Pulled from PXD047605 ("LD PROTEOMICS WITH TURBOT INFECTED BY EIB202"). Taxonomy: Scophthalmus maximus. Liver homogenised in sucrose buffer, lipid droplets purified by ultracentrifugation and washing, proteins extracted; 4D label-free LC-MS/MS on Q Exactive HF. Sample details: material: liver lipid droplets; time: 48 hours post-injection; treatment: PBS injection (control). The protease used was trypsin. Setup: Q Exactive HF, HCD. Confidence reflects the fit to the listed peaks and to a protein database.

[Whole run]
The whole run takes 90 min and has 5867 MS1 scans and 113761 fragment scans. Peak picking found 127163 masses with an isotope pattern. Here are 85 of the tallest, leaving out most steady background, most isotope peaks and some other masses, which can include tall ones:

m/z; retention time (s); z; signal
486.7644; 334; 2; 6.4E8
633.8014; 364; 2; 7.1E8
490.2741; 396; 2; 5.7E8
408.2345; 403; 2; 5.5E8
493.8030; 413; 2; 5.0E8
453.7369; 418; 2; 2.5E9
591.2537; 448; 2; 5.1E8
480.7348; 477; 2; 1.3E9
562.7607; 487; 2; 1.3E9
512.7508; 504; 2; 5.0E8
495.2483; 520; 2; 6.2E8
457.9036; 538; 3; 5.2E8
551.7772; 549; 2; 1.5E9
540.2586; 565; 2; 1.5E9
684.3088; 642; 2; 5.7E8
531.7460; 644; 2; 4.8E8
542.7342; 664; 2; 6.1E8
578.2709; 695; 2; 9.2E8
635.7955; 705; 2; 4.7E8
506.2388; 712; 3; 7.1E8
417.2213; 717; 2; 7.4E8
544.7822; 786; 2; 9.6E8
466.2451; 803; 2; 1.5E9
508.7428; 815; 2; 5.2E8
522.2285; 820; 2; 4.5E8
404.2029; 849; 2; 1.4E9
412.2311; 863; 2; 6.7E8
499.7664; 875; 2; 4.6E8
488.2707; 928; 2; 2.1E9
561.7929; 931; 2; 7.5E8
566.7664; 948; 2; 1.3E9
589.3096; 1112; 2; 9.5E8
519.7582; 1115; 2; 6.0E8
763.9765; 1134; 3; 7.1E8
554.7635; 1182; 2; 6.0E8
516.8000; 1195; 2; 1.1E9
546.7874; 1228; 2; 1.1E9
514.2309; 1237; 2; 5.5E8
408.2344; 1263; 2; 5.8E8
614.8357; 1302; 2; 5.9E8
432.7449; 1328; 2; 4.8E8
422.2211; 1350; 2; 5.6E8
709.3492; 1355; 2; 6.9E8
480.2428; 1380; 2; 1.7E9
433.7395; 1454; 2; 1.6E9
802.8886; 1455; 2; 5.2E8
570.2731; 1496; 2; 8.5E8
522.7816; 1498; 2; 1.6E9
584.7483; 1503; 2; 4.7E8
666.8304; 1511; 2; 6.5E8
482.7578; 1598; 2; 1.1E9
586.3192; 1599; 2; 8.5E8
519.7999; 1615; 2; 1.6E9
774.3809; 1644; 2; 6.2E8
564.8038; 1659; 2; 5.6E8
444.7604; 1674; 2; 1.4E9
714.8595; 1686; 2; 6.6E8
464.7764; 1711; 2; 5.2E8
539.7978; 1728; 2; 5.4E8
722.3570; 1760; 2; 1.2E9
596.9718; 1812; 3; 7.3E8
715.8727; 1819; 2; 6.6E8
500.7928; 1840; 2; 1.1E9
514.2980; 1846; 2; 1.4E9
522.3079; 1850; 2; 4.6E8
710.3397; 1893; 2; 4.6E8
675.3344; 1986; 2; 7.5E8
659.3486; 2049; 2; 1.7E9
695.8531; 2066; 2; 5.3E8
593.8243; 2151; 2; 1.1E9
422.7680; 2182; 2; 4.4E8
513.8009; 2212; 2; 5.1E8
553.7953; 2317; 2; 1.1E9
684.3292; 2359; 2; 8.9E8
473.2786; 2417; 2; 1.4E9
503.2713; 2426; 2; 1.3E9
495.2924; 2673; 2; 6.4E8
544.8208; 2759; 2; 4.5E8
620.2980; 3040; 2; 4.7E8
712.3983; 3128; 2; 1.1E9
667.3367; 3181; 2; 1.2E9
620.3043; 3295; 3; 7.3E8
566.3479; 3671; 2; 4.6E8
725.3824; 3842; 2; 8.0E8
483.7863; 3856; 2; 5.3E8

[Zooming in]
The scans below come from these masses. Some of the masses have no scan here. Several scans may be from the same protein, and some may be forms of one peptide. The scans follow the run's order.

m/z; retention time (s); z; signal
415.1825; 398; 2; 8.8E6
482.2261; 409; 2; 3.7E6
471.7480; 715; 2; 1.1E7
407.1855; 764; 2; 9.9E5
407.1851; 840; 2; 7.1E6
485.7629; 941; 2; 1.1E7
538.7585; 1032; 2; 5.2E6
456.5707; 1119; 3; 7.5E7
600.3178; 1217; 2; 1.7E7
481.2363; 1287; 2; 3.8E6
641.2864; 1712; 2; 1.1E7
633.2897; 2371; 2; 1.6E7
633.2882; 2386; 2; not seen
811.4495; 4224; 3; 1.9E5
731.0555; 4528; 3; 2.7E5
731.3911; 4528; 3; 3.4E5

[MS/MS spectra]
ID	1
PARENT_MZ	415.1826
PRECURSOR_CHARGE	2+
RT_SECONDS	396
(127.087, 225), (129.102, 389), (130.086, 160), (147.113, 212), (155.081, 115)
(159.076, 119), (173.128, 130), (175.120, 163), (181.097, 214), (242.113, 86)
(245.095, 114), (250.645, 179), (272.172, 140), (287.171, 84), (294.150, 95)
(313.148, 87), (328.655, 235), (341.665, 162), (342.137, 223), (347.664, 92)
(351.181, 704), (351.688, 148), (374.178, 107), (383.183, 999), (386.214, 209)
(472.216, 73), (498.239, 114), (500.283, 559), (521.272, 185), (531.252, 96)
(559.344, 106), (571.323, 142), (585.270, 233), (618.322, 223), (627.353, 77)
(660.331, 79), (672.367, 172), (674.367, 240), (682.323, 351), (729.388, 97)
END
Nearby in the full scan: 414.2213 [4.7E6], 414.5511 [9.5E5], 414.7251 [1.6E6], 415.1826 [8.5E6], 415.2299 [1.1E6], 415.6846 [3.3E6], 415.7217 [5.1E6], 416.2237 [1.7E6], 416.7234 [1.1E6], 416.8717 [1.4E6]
Call: M[Oxidation]PSFGM[Oxidation]K
Assignment confidence: 0.99
Lower-ranked matches: none found
Protein: Putative neuroblast differentiation-associated protein AHNAK (SMAX5B_002464, A0A2U9C6B7)
Fragment assignments:
ion	m/z
y1-H2O	129.102
y1-NH3	130.086
y1	147.113
b2-CH4SO	181.097
b2	245.095
y3-CH4SO	287.171
y2	294.150
y6 2+	341.665
precursor-CH4SO 2+	383.183
b5-CH4SO	472.216
y4	498.239
y5-CH4SO	521.272
y5	585.270
y6-CH4SO	618.322
y6	682.323
Probable second peptide in the scan: TGTAPLDR/2 at m/z 415.72, with b2 159.076, y1 175.120, y4 500.283, y5 571.323, y6 672.367, y7 729.388

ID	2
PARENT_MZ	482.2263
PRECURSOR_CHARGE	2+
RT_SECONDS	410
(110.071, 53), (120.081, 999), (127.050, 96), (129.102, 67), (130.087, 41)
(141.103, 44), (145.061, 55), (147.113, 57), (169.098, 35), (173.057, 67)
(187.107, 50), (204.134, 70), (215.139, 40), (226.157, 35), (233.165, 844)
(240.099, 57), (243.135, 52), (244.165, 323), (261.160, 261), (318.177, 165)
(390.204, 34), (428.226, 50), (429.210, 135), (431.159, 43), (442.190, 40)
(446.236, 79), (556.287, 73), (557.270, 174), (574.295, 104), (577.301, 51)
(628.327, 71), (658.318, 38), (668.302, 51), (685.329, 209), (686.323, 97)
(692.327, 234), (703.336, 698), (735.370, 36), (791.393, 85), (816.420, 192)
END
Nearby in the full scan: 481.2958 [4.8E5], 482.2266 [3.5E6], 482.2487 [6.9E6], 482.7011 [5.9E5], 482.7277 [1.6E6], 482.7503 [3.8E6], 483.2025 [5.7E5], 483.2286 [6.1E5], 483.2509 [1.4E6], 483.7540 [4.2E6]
Call: GDVDM[Oxidation]SVPK
Assignment confidence: 0.99
Lower-ranked matches: none found
Protein: Putative neuroblast differentiation-associated protein AHNAK (SMAX5B_002464, A0A2U9C6B7)
Fragment assignments:
ion	m/z
y1-H2O	129.102
y1-NH3	130.087
a2	145.061
y1	147.113
b2	173.057
y2-H2O	226.157
y2	244.165
y5	577.301
y6-CH4SO	628.327
y6	692.327
y7	791.393

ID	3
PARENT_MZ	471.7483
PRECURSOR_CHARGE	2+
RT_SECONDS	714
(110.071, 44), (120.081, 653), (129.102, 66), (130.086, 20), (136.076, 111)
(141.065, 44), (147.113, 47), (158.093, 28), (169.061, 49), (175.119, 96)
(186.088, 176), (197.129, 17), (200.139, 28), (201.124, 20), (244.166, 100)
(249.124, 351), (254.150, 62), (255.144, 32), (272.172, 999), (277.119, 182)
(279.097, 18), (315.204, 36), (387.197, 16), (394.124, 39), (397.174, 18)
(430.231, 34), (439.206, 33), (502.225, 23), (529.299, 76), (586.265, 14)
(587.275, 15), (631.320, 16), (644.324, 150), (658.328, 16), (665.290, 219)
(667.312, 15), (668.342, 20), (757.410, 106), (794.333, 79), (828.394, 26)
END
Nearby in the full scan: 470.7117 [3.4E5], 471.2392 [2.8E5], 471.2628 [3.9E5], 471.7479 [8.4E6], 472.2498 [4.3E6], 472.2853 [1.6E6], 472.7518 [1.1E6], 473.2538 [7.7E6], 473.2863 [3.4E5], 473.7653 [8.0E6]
Call: ANIDVDAPK
Assignment confidence: 0.99
Lower-ranked matches: none found
Protein: Putative neuroblast differentiation-associated protein AHNAK (SMAX5B_002464, A0A2U9C6B7)
Fragment assignments:
ion	m/z
y1-H2O	129.102
y1-NH3	130.086
y1	147.113
a2	158.093
b2-NH3	169.061
b2	186.088
y2	244.166
y3	315.204
b4-NH3	397.174
y4	430.231
y5	529.299
y6	644.324
y7	757.410
Probable second peptide in the scan: FEYDDPR/2 at m/z 471.21, with y1 175.119, y2 272.172, b2 277.119, y3 387.197, y4 502.225, y5 665.290, y6 794.333

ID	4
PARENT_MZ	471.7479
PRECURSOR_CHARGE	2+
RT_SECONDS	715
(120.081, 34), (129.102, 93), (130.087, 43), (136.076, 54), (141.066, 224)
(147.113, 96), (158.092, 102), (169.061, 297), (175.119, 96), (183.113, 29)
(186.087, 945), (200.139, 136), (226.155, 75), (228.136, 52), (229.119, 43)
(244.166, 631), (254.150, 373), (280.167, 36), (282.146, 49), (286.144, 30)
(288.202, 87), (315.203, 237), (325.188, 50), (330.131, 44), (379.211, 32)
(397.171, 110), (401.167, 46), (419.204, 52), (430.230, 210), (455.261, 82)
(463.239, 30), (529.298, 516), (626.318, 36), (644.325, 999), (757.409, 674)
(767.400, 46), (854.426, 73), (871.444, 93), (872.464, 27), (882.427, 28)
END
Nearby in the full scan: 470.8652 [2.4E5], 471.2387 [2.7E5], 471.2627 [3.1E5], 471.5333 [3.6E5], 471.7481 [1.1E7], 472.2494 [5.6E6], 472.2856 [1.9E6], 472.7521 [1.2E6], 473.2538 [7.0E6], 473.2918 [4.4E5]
The same precursor as scan 3 and at about the same time. The peaks in common include scan 3's b2, y1, y2, y3, y4, y5, y6 and y7.
Call: ANIDVDAPK
Assignment confidence: 0.99
Lower-ranked matches: none found
Protein: Putative neuroblast differentiation-associated protein AHNAK (SMAX5B_002464, A0A2U9C6B7)
Fragment assignments:
ion	m/z
y1-H2O	129.102
y1-NH3	130.087
y1	147.113
a2	158.092
b2-NH3	169.061
b2	186.087
internal NI-CO	200.139
y2-H2O	226.155
internal NI	228.136
internal ID	229.119
y2	244.166
b3-NH3	282.146
y3	315.203
internal DVD	330.131
y7 2+	379.211
b4-NH3	397.171
internal DVDA	401.167
y4	430.230
precursor-NH3 2+	463.239
y5	529.298
y6-H2O	626.318
y6	644.325
y7	757.409
y8-NH3	854.426
y8	871.444

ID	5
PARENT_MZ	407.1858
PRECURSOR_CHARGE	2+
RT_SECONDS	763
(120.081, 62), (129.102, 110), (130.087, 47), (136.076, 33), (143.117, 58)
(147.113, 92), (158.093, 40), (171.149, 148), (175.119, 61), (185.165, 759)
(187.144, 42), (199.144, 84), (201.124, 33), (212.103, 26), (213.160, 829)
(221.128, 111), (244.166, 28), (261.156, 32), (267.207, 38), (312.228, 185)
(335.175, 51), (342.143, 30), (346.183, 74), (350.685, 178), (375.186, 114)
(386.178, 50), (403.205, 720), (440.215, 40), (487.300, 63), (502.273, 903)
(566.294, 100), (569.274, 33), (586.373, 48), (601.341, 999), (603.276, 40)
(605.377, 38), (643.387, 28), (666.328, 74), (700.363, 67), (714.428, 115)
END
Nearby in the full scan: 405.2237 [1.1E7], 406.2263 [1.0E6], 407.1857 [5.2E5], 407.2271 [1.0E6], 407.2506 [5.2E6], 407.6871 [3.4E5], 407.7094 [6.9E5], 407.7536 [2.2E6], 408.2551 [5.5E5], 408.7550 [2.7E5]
Relative to scan 1, the neutral mass is about 15.99 Da lighter. The peaks in common include scan 1's y1. Moved by the same mass: that scan's y5 to 569.274, y6 to 666.328.
Call: M[Oxidation]PSFGMK
Assignment confidence: 0.90
Lower-ranked matches: none found
Protein: Putative neuroblast differentiation-associated protein AHNAK (SMAX5B_002464, A0A2U9C6B7)
Fragment assignments:
ion	m/z
imm(F)	120.081
y1-H2O	129.102
y1-NH3	130.087
y1	147.113
y3	335.175
precursor-CH4SO 2+	375.186
y5	569.274
y6	666.328
Probable second peptide in the scan: VLVVGGGGR/2 at m/z 407.25, with y1 175.119, b2 213.160, b3 312.228, y4 346.183, y5 403.205, y6 502.273, y7 601.341, y8 714.428

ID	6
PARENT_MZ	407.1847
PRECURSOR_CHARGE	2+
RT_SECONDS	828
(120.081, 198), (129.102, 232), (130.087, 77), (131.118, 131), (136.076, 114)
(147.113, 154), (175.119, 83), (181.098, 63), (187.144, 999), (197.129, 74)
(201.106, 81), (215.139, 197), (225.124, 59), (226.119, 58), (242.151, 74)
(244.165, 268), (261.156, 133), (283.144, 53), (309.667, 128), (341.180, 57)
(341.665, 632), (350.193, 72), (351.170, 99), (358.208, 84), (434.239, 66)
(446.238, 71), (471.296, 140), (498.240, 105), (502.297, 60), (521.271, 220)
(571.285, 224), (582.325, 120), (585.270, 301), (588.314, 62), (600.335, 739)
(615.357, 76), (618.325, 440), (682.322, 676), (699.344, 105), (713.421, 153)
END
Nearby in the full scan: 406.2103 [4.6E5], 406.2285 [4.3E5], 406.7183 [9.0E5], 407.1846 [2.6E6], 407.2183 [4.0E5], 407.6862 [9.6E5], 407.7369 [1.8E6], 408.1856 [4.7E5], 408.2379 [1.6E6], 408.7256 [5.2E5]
Against scan 1, this peptide measures about 16.00 Da lighter. Recurring here: that scan's y1, y4, y5, y6 and y6 2+.
Call: MPSFGM[Oxidation]K
Assignment confidence: 0.99
Lower-ranked matches: none found
Protein: Putative neuroblast differentiation-associated protein AHNAK (SMAX5B_002464, A0A2U9C6B7)
Fragment assignments:
ion	m/z
imm(F)	120.081
y1-H2O	129.102
y1-NH3	130.087
y1	147.113
a2	201.106
y6-CH4SO 2+	309.667
y6 2+	341.665
y3	351.170
y4-CH4SO	434.239
y4	498.240
y5-CH4SO	521.271
y5	585.270
y6-CH4SO	618.325
y6	682.322

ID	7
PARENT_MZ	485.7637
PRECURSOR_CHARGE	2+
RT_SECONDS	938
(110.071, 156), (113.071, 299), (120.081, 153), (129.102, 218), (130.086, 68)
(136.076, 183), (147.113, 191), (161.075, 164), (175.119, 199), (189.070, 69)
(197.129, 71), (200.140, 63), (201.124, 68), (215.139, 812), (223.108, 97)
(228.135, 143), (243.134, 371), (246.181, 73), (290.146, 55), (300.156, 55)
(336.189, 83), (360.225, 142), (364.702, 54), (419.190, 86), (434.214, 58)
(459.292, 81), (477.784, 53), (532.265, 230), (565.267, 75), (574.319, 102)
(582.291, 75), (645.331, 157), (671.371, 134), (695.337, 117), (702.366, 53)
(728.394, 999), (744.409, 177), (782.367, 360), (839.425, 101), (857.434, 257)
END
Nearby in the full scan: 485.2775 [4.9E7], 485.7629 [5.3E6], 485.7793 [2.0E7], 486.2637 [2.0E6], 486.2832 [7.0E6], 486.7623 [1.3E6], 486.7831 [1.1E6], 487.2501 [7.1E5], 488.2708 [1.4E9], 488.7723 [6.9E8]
Call: LEGPDVNVK
Assignment confidence: 0.99
Lower-ranked matches: none found
Protein: Putative neuroblast differentiation-associated protein AHNAK (SMAX5B_002464, A0A2U9C6B7)
Fragment assignments:
ion	m/z
y1-H2O	129.102
y1-NH3	130.086
y1	147.113
a2	215.139
b2	243.134
y2	246.181
b3	300.156
y6 2+	336.189
y3	360.225
y7 2+	364.702
y4	459.292
y5	574.319
y6	671.371
y7	728.394
y8-H2O	839.425
y8	857.434

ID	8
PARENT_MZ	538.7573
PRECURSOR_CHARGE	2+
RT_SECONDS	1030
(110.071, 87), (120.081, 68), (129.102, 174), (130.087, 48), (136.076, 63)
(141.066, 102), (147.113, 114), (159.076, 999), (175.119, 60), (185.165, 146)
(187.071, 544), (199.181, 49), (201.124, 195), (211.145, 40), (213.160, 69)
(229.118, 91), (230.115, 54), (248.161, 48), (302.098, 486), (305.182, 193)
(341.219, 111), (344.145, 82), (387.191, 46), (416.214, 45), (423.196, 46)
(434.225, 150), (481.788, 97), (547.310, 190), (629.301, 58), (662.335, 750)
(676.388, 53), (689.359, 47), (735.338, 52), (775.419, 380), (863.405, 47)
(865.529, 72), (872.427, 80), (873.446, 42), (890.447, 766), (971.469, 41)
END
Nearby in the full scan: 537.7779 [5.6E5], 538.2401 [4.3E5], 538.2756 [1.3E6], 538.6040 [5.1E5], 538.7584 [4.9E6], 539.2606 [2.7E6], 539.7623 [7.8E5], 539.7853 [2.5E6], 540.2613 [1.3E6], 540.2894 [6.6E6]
Call: DADIDIEGTK
Assignment confidence: 0.99
Lower-ranked matches: none found
Protein: Putative neuroblast differentiation-associated protein AHNAK (SMAX5B_002464, A0A2U9C6B7)
Fragment assignments:
ion	m/z
y1-H2O	129.102
y1-NH3	130.087
y1	147.113
a2	159.076
b2	187.071
internal DI-CO	201.124
internal DI	229.118
y2	248.161
b3	302.098
y3	305.182
internal DID	344.145
y4-H2O	416.214
y4	434.225
y5	547.310
y6	662.335
y7	775.419
y8	890.447

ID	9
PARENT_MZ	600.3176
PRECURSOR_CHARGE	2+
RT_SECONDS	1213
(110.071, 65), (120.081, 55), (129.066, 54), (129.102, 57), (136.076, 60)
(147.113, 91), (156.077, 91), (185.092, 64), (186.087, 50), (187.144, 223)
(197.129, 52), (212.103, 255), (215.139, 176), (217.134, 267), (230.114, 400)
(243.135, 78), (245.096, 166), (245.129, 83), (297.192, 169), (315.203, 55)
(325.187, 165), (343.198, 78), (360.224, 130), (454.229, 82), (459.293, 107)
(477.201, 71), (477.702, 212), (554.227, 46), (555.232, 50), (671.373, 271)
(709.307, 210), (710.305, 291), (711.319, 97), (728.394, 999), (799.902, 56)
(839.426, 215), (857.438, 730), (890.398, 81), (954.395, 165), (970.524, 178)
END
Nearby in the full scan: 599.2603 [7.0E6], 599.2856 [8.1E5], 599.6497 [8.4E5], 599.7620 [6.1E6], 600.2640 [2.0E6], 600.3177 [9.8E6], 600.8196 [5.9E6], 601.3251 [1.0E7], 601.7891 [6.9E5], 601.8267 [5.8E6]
Against scan 7, the neutral mass is about 229.11 Da heavier. The peaks in common include that scan's y1, y3, y4, y6, y7 and y8.
Call: GATLEGPDVNVK
Assignment confidence: 0.99
Lower-ranked matches: none found
Protein: Putative neuroblast differentiation-associated protein AHNAK (SMAX5B_002464, A0A2U9C6B7)
Fragment assignments:
ion	m/z
b2	129.066
y1-H2O	129.102
y1	147.113
internal TL-CO	187.144
internal TL-H2O	197.129
b3-H2O	212.103
internal TL	215.139
b3	230.114
internal LE	243.135
a4	315.203
b4-H2O	325.187
b4	343.198
y3	360.224
b5-H2O	454.229
y4	459.293
y6	671.373
y7	728.394
y8-H2O	839.426
y8	857.438
y9	970.524

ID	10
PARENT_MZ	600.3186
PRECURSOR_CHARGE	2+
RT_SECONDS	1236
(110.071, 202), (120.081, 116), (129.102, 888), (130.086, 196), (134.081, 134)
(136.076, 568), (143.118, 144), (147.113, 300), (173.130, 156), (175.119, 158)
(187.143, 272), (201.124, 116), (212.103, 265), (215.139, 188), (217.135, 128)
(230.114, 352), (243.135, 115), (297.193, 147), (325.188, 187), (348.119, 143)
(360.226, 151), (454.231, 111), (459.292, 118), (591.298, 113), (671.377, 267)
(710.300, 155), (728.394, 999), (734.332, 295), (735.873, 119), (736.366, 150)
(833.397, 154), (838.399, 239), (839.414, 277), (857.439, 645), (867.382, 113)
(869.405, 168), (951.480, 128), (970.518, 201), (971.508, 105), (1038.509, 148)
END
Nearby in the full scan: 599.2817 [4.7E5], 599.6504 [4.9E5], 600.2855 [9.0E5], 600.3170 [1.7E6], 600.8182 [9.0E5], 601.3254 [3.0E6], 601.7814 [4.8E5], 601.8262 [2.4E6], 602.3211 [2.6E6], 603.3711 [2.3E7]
The same precursor as scan 9 and at about the same time. Recurring here: scan 9's b3, y1, y3, y4, y6, y7, y8 and y9.
Call: GATLEGPDVNVK
Assignment confidence: 0.99
Lower-ranked matches: none found
Protein: Putative neuroblast differentiation-associated protein AHNAK (SMAX5B_002464, A0A2U9C6B7)
Fragment assignments:
ion	m/z
y1-H2O	129.102
y1-NH3	130.086
y1	147.113
internal TL-CO	187.143
b3-H2O	212.103
internal TL	215.139
b3	230.114
internal LE	243.135
b4-H2O	325.188
y3	360.226
b5-H2O	454.231
y4	459.292
y6	671.377
y7	728.394
y8-H2O	839.414
y8	857.439
y9	970.518

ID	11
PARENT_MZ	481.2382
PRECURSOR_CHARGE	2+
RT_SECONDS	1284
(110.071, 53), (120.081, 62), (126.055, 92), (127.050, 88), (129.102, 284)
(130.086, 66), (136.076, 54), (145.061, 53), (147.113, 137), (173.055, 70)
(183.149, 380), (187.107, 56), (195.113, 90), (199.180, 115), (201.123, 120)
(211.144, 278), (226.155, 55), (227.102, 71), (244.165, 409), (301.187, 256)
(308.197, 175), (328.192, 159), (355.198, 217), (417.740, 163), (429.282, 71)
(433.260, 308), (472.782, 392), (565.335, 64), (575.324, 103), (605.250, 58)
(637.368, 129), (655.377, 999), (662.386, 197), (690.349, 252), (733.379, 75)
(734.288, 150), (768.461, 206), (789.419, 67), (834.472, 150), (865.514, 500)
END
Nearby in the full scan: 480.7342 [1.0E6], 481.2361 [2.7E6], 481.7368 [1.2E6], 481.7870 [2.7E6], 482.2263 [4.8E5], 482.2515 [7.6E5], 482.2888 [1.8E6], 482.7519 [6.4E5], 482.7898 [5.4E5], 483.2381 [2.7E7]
Call: GDVDMSIPK
Assignment confidence: 0.99
Lower-ranked matches: none found
Protein: Putative neuroblast differentiation-associated protein AHNAK (SMAX5B_002464, A0A2U9C6B7)
Fragment assignments:
ion	m/z
y1-H2O	129.102
y1-NH3	130.086
a2	145.061
y1	147.113
b2	173.055
y2-H2O	226.155
y2	244.165
y5	575.324
y6	690.349
y7	789.419

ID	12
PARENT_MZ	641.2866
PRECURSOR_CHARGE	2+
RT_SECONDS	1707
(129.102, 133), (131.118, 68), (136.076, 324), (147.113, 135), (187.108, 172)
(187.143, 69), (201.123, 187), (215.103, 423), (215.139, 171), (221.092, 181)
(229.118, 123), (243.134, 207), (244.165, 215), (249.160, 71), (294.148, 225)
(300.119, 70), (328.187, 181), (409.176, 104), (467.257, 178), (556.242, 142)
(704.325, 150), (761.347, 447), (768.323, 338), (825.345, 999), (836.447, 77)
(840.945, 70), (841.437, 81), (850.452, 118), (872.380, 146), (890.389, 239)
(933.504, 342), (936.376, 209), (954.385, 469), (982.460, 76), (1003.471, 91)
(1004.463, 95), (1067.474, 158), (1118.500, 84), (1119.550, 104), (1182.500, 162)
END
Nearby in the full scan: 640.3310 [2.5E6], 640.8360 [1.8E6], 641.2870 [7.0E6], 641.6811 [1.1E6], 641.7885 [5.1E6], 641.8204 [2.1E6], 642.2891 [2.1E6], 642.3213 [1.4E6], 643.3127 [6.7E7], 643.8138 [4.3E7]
Call: VDIEGPDFDM[Oxidation]K
Assignment confidence: 0.99
Lower-ranked matches: none found
Protein: Putative neuroblast differentiation-associated protein AHNAK (SMAX5B_002464, A0A2U9C6B7)
Fragment assignments:
ion	m/z
y1-H2O	129.102
y1	147.113
a2	187.108
internal DI-CO	201.123
b2	215.103
internal IE-CO	215.139
internal DI	229.118
internal IE	243.134
y2	294.148
b3	328.187
y3	409.176
y4	556.242
y6-CH4SO	704.325
y7-CH4SO	761.347
y6	768.323
y7	825.345
y8-CH4SO	890.389
y8-H2O	936.376
y8	954.385
y9-CH4SO	1003.471
y9	1067.474
y10-CH4SO	1118.500
y10	1182.500

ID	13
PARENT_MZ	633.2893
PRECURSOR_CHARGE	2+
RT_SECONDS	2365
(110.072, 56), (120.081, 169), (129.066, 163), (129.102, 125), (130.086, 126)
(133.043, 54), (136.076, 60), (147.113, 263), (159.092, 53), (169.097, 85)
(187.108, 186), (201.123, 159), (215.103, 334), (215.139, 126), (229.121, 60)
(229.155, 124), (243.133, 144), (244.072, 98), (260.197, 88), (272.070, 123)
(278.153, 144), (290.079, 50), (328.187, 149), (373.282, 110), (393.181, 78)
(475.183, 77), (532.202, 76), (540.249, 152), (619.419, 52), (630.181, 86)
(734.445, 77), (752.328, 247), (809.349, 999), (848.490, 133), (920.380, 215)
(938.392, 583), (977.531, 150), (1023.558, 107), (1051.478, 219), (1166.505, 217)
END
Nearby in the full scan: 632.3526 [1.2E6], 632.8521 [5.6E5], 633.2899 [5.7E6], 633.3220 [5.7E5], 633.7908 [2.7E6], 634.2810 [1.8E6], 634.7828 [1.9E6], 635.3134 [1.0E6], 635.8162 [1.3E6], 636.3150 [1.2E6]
Relative to scan 12, this peptide measures about 15.99 Da lighter. The peaks in common include scan 12's b2, b3 and y1. Shifted by that mass: scan 12's y2 to 278.153, y3 to 393.181, y4 to 540.249, y6 to 752.328, y7 to 809.349.
Call: VDIEGPDFDMK
Assignment confidence: 0.99
Lower-ranked matches: none found
Protein: Putative neuroblast differentiation-associated protein AHNAK (SMAX5B_002464, A0A2U9C6B7)
Fragment assignments:
ion	m/z
imm(F)	120.081
y1-H2O	129.102
y1-NH3	130.086
y1	147.113
a2	187.108
b2	215.103
internal IE-CO	215.139
internal IE	243.133
y2	278.153
b3	328.187
y3	393.181
internal PDFD	475.183
y4	540.249
y6	752.328
y7	809.349
y8-H2O	920.380
y8	938.392
y9	1051.478
y10	1166.505

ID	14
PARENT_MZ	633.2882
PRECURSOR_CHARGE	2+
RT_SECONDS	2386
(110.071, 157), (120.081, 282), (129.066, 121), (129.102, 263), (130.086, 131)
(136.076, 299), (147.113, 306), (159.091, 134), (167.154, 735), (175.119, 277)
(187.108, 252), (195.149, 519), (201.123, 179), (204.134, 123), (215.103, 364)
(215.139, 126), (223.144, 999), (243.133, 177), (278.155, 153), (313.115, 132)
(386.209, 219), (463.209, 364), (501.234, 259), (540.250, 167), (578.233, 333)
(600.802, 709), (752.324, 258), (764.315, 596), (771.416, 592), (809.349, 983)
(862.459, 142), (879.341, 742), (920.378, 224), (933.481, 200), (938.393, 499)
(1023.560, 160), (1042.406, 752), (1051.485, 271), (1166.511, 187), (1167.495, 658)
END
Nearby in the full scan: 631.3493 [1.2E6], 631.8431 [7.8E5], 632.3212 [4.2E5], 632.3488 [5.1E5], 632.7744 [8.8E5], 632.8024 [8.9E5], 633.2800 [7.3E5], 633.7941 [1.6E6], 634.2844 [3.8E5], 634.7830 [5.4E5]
The same precursor as scan 13 and at about the same time. Recurring here: that scan's y1, y2, y4, y6, y7, y8, y9 and y10.
Call: VDIEGPDFDMK
Assignment confidence: 0.99
Lower-ranked matches: none found
Protein: Putative neuroblast differentiation-associated protein AHNAK (SMAX5B_002464, A0A2U9C6B7)
Fragment assignments:
ion	m/z
imm(F)	120.081
y1-H2O	129.102
y1-NH3	130.086
y1	147.113
a2	187.108
b2	215.103
y2	278.155
y4	540.250
y6	752.324
y7	809.349
y8-H2O	920.378
y8	938.393
y9	1051.485
y10	1166.511

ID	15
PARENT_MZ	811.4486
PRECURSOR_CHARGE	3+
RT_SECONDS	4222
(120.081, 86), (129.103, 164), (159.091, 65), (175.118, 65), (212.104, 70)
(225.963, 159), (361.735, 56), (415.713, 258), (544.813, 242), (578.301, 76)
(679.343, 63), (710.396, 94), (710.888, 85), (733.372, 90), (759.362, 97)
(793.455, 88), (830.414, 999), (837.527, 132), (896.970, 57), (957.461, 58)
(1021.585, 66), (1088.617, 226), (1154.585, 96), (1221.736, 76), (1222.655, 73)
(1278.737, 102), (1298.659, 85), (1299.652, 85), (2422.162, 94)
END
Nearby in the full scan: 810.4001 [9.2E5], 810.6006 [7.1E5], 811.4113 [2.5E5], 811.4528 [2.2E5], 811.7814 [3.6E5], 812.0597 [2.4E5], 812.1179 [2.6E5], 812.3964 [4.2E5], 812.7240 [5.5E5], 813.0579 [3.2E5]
Call: LKGPTINLPSLSGPNLPGWDISR
Assignment confidence: 0.90
Lower-ranked matches: none found
Protein: Putative neuroblast differentiation-associated protein AHNAK (SMAX5B_002464, A0A2U9C6B7)
Fragment assignments:
ion	m/z
imm(W)	159.091
y1	175.118
internal PN	212.104
y7 2+	415.713
y6	733.372
b16-NH3 2+	793.455
y7	830.414
b8	837.527
b10	1021.585
y10	1154.585
b12	1221.736
b13	1278.737
y12	1298.659
y12 isotope	1299.652

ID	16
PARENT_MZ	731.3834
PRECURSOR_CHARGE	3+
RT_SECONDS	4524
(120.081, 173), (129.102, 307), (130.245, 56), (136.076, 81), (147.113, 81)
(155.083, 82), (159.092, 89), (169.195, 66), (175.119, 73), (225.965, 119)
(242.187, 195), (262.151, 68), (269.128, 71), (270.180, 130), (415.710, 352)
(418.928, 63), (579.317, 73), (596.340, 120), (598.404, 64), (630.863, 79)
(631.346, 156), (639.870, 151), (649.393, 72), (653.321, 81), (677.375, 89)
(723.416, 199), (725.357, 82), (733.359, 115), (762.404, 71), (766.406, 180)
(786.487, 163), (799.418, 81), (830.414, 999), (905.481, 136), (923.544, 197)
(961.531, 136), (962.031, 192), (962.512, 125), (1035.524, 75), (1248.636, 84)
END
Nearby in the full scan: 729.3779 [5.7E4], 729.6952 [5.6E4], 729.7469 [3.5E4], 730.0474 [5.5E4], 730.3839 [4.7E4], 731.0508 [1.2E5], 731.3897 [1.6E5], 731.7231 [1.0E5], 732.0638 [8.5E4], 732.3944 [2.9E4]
Against scan 15, the neutral mass is about 240.20 Da lighter. The peaks in common include scan 15's y1, y6, y7 and y7 2+.
Call: GPTINLPSLSGPN[Deamidated]LPGWDISR
Assignment confidence: 0.85
Lower-ranked matches: none found
Protein: Putative neuroblast differentiation-associated protein AHNAK (SMAX5B_002464, A0A2U9C6B7)
Fragment assignments:
ion	m/z
b2	155.083
imm(W)	159.092
y1	175.119
y2	262.151
y7 2+	415.710
b6-NH3	579.317
b6	596.340
y6	733.359
b8-H2O	762.404
y7	830.414

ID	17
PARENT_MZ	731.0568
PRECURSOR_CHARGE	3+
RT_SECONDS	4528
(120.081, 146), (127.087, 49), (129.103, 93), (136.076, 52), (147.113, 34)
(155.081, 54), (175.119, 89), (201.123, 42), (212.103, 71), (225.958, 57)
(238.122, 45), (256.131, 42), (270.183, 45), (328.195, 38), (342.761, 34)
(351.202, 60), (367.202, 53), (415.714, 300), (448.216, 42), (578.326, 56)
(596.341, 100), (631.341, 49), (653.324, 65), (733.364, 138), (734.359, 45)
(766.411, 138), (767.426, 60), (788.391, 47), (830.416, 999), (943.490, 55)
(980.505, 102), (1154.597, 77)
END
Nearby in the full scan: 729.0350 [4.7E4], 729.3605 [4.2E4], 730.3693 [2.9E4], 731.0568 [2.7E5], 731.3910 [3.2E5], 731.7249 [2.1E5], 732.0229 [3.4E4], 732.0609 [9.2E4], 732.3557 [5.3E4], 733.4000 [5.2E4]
Compared with scan 16, this peptide measures about 0.98 Da lighter. The peaks in common include that scan's b2, b6, y1, y6, y7 and y7 2+.
Call: GPTINLPSLSGPNLPGWDISR
Assignment confidence: 0.90
Lower-ranked matches: none found
Protein: Putative neuroblast differentiation-associated protein AHNAK (SMAX5B_002464, A0A2U9C6B7)
Fragment assignments:
ion	m/z
a2	127.087
b2	155.081
y1	175.119
internal SL	201.123
internal PN	212.103
b3-H2O	238.122
b3	256.131
b4-H2O	351.202
y7 2+	415.714
b6-H2O	578.326
b6	596.341
y6	733.364
y7	830.416
y8	943.490
y10	1154.597

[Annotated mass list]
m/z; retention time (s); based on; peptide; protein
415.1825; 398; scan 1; M[Oxidation]PSFGM[Oxidation]K; Putative neuroblast differentiation-associated protein AHNAK (A0A2U9C6B7)
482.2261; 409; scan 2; GDVDM[Oxidation]SVPK; Putative neuroblast differentiation-associated protein AHNAK (A0A2U9C6B7)
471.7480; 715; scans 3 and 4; ANIDVDAPK; Putative neuroblast differentiation-associated protein AHNAK (A0A2U9C6B7)
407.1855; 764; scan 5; M[Oxidation]PSFGMK; Putative neuroblast differentiation-associated protein AHNAK (A0A2U9C6B7)
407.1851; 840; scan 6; MPSFGM[Oxidation]K; Putative neuroblast differentiation-associated protein AHNAK (A0A2U9C6B7)
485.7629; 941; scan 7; LEGPDVNVK; Putative neuroblast differentiation-associated protein AHNAK (A0A2U9C6B7)
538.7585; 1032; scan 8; DADIDIEGTK; Putative neuroblast differentiation-associated protein AHNAK (A0A2U9C6B7)
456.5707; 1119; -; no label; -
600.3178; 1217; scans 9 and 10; GATLEGPDVNVK; Putative neuroblast differentiation-associated protein AHNAK (A0A2U9C6B7)
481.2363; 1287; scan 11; GDVDMSIPK; Putative neuroblast differentiation-associated protein AHNAK (A0A2U9C6B7)
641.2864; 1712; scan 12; VDIEGPDFDM[Oxidation]K; Putative neuroblast differentiation-associated protein AHNAK (A0A2U9C6B7)
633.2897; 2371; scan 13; VDIEGPDFDMK; Putative neuroblast differentiation-associated protein AHNAK (A0A2U9C6B7)
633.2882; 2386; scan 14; VDIEGPDFDMK; Putative neuroblast differentiation-associated protein AHNAK (A0A2U9C6B7)
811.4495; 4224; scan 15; LKGPTINLPSLSGPNLPGWDISR; Putative neuroblast differentiation-associated protein AHNAK (A0A2U9C6B7)
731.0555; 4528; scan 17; GPTINLPSLSGPNLPGWDISR; Putative neuroblast differentiation-associated protein AHNAK (A0A2U9C6B7)
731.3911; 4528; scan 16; GPTINLPSLSGPN[Deamidated]LPGWDISR; Putative neuroblast differentiation-associated protein AHNAK (A0A2U9C6B7)

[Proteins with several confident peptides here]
- Scans 1, 2, 3, 4, 5, 6, 7, 8, 9, 10, 11, 12, 13, 14, 15, 16 and 17: 10 peptides of Putative neuroblast differentiation-associated protein AHNAK (SMAX5B_002464, A0A2U9C6B7). These scans cover residues 1722-1730, 1763-1769, 1773-1781, 1810-1832, 1902-1910, 1960-1970, 2007-2015, 2055-2066 and 2274-2283 of its 2433 residues.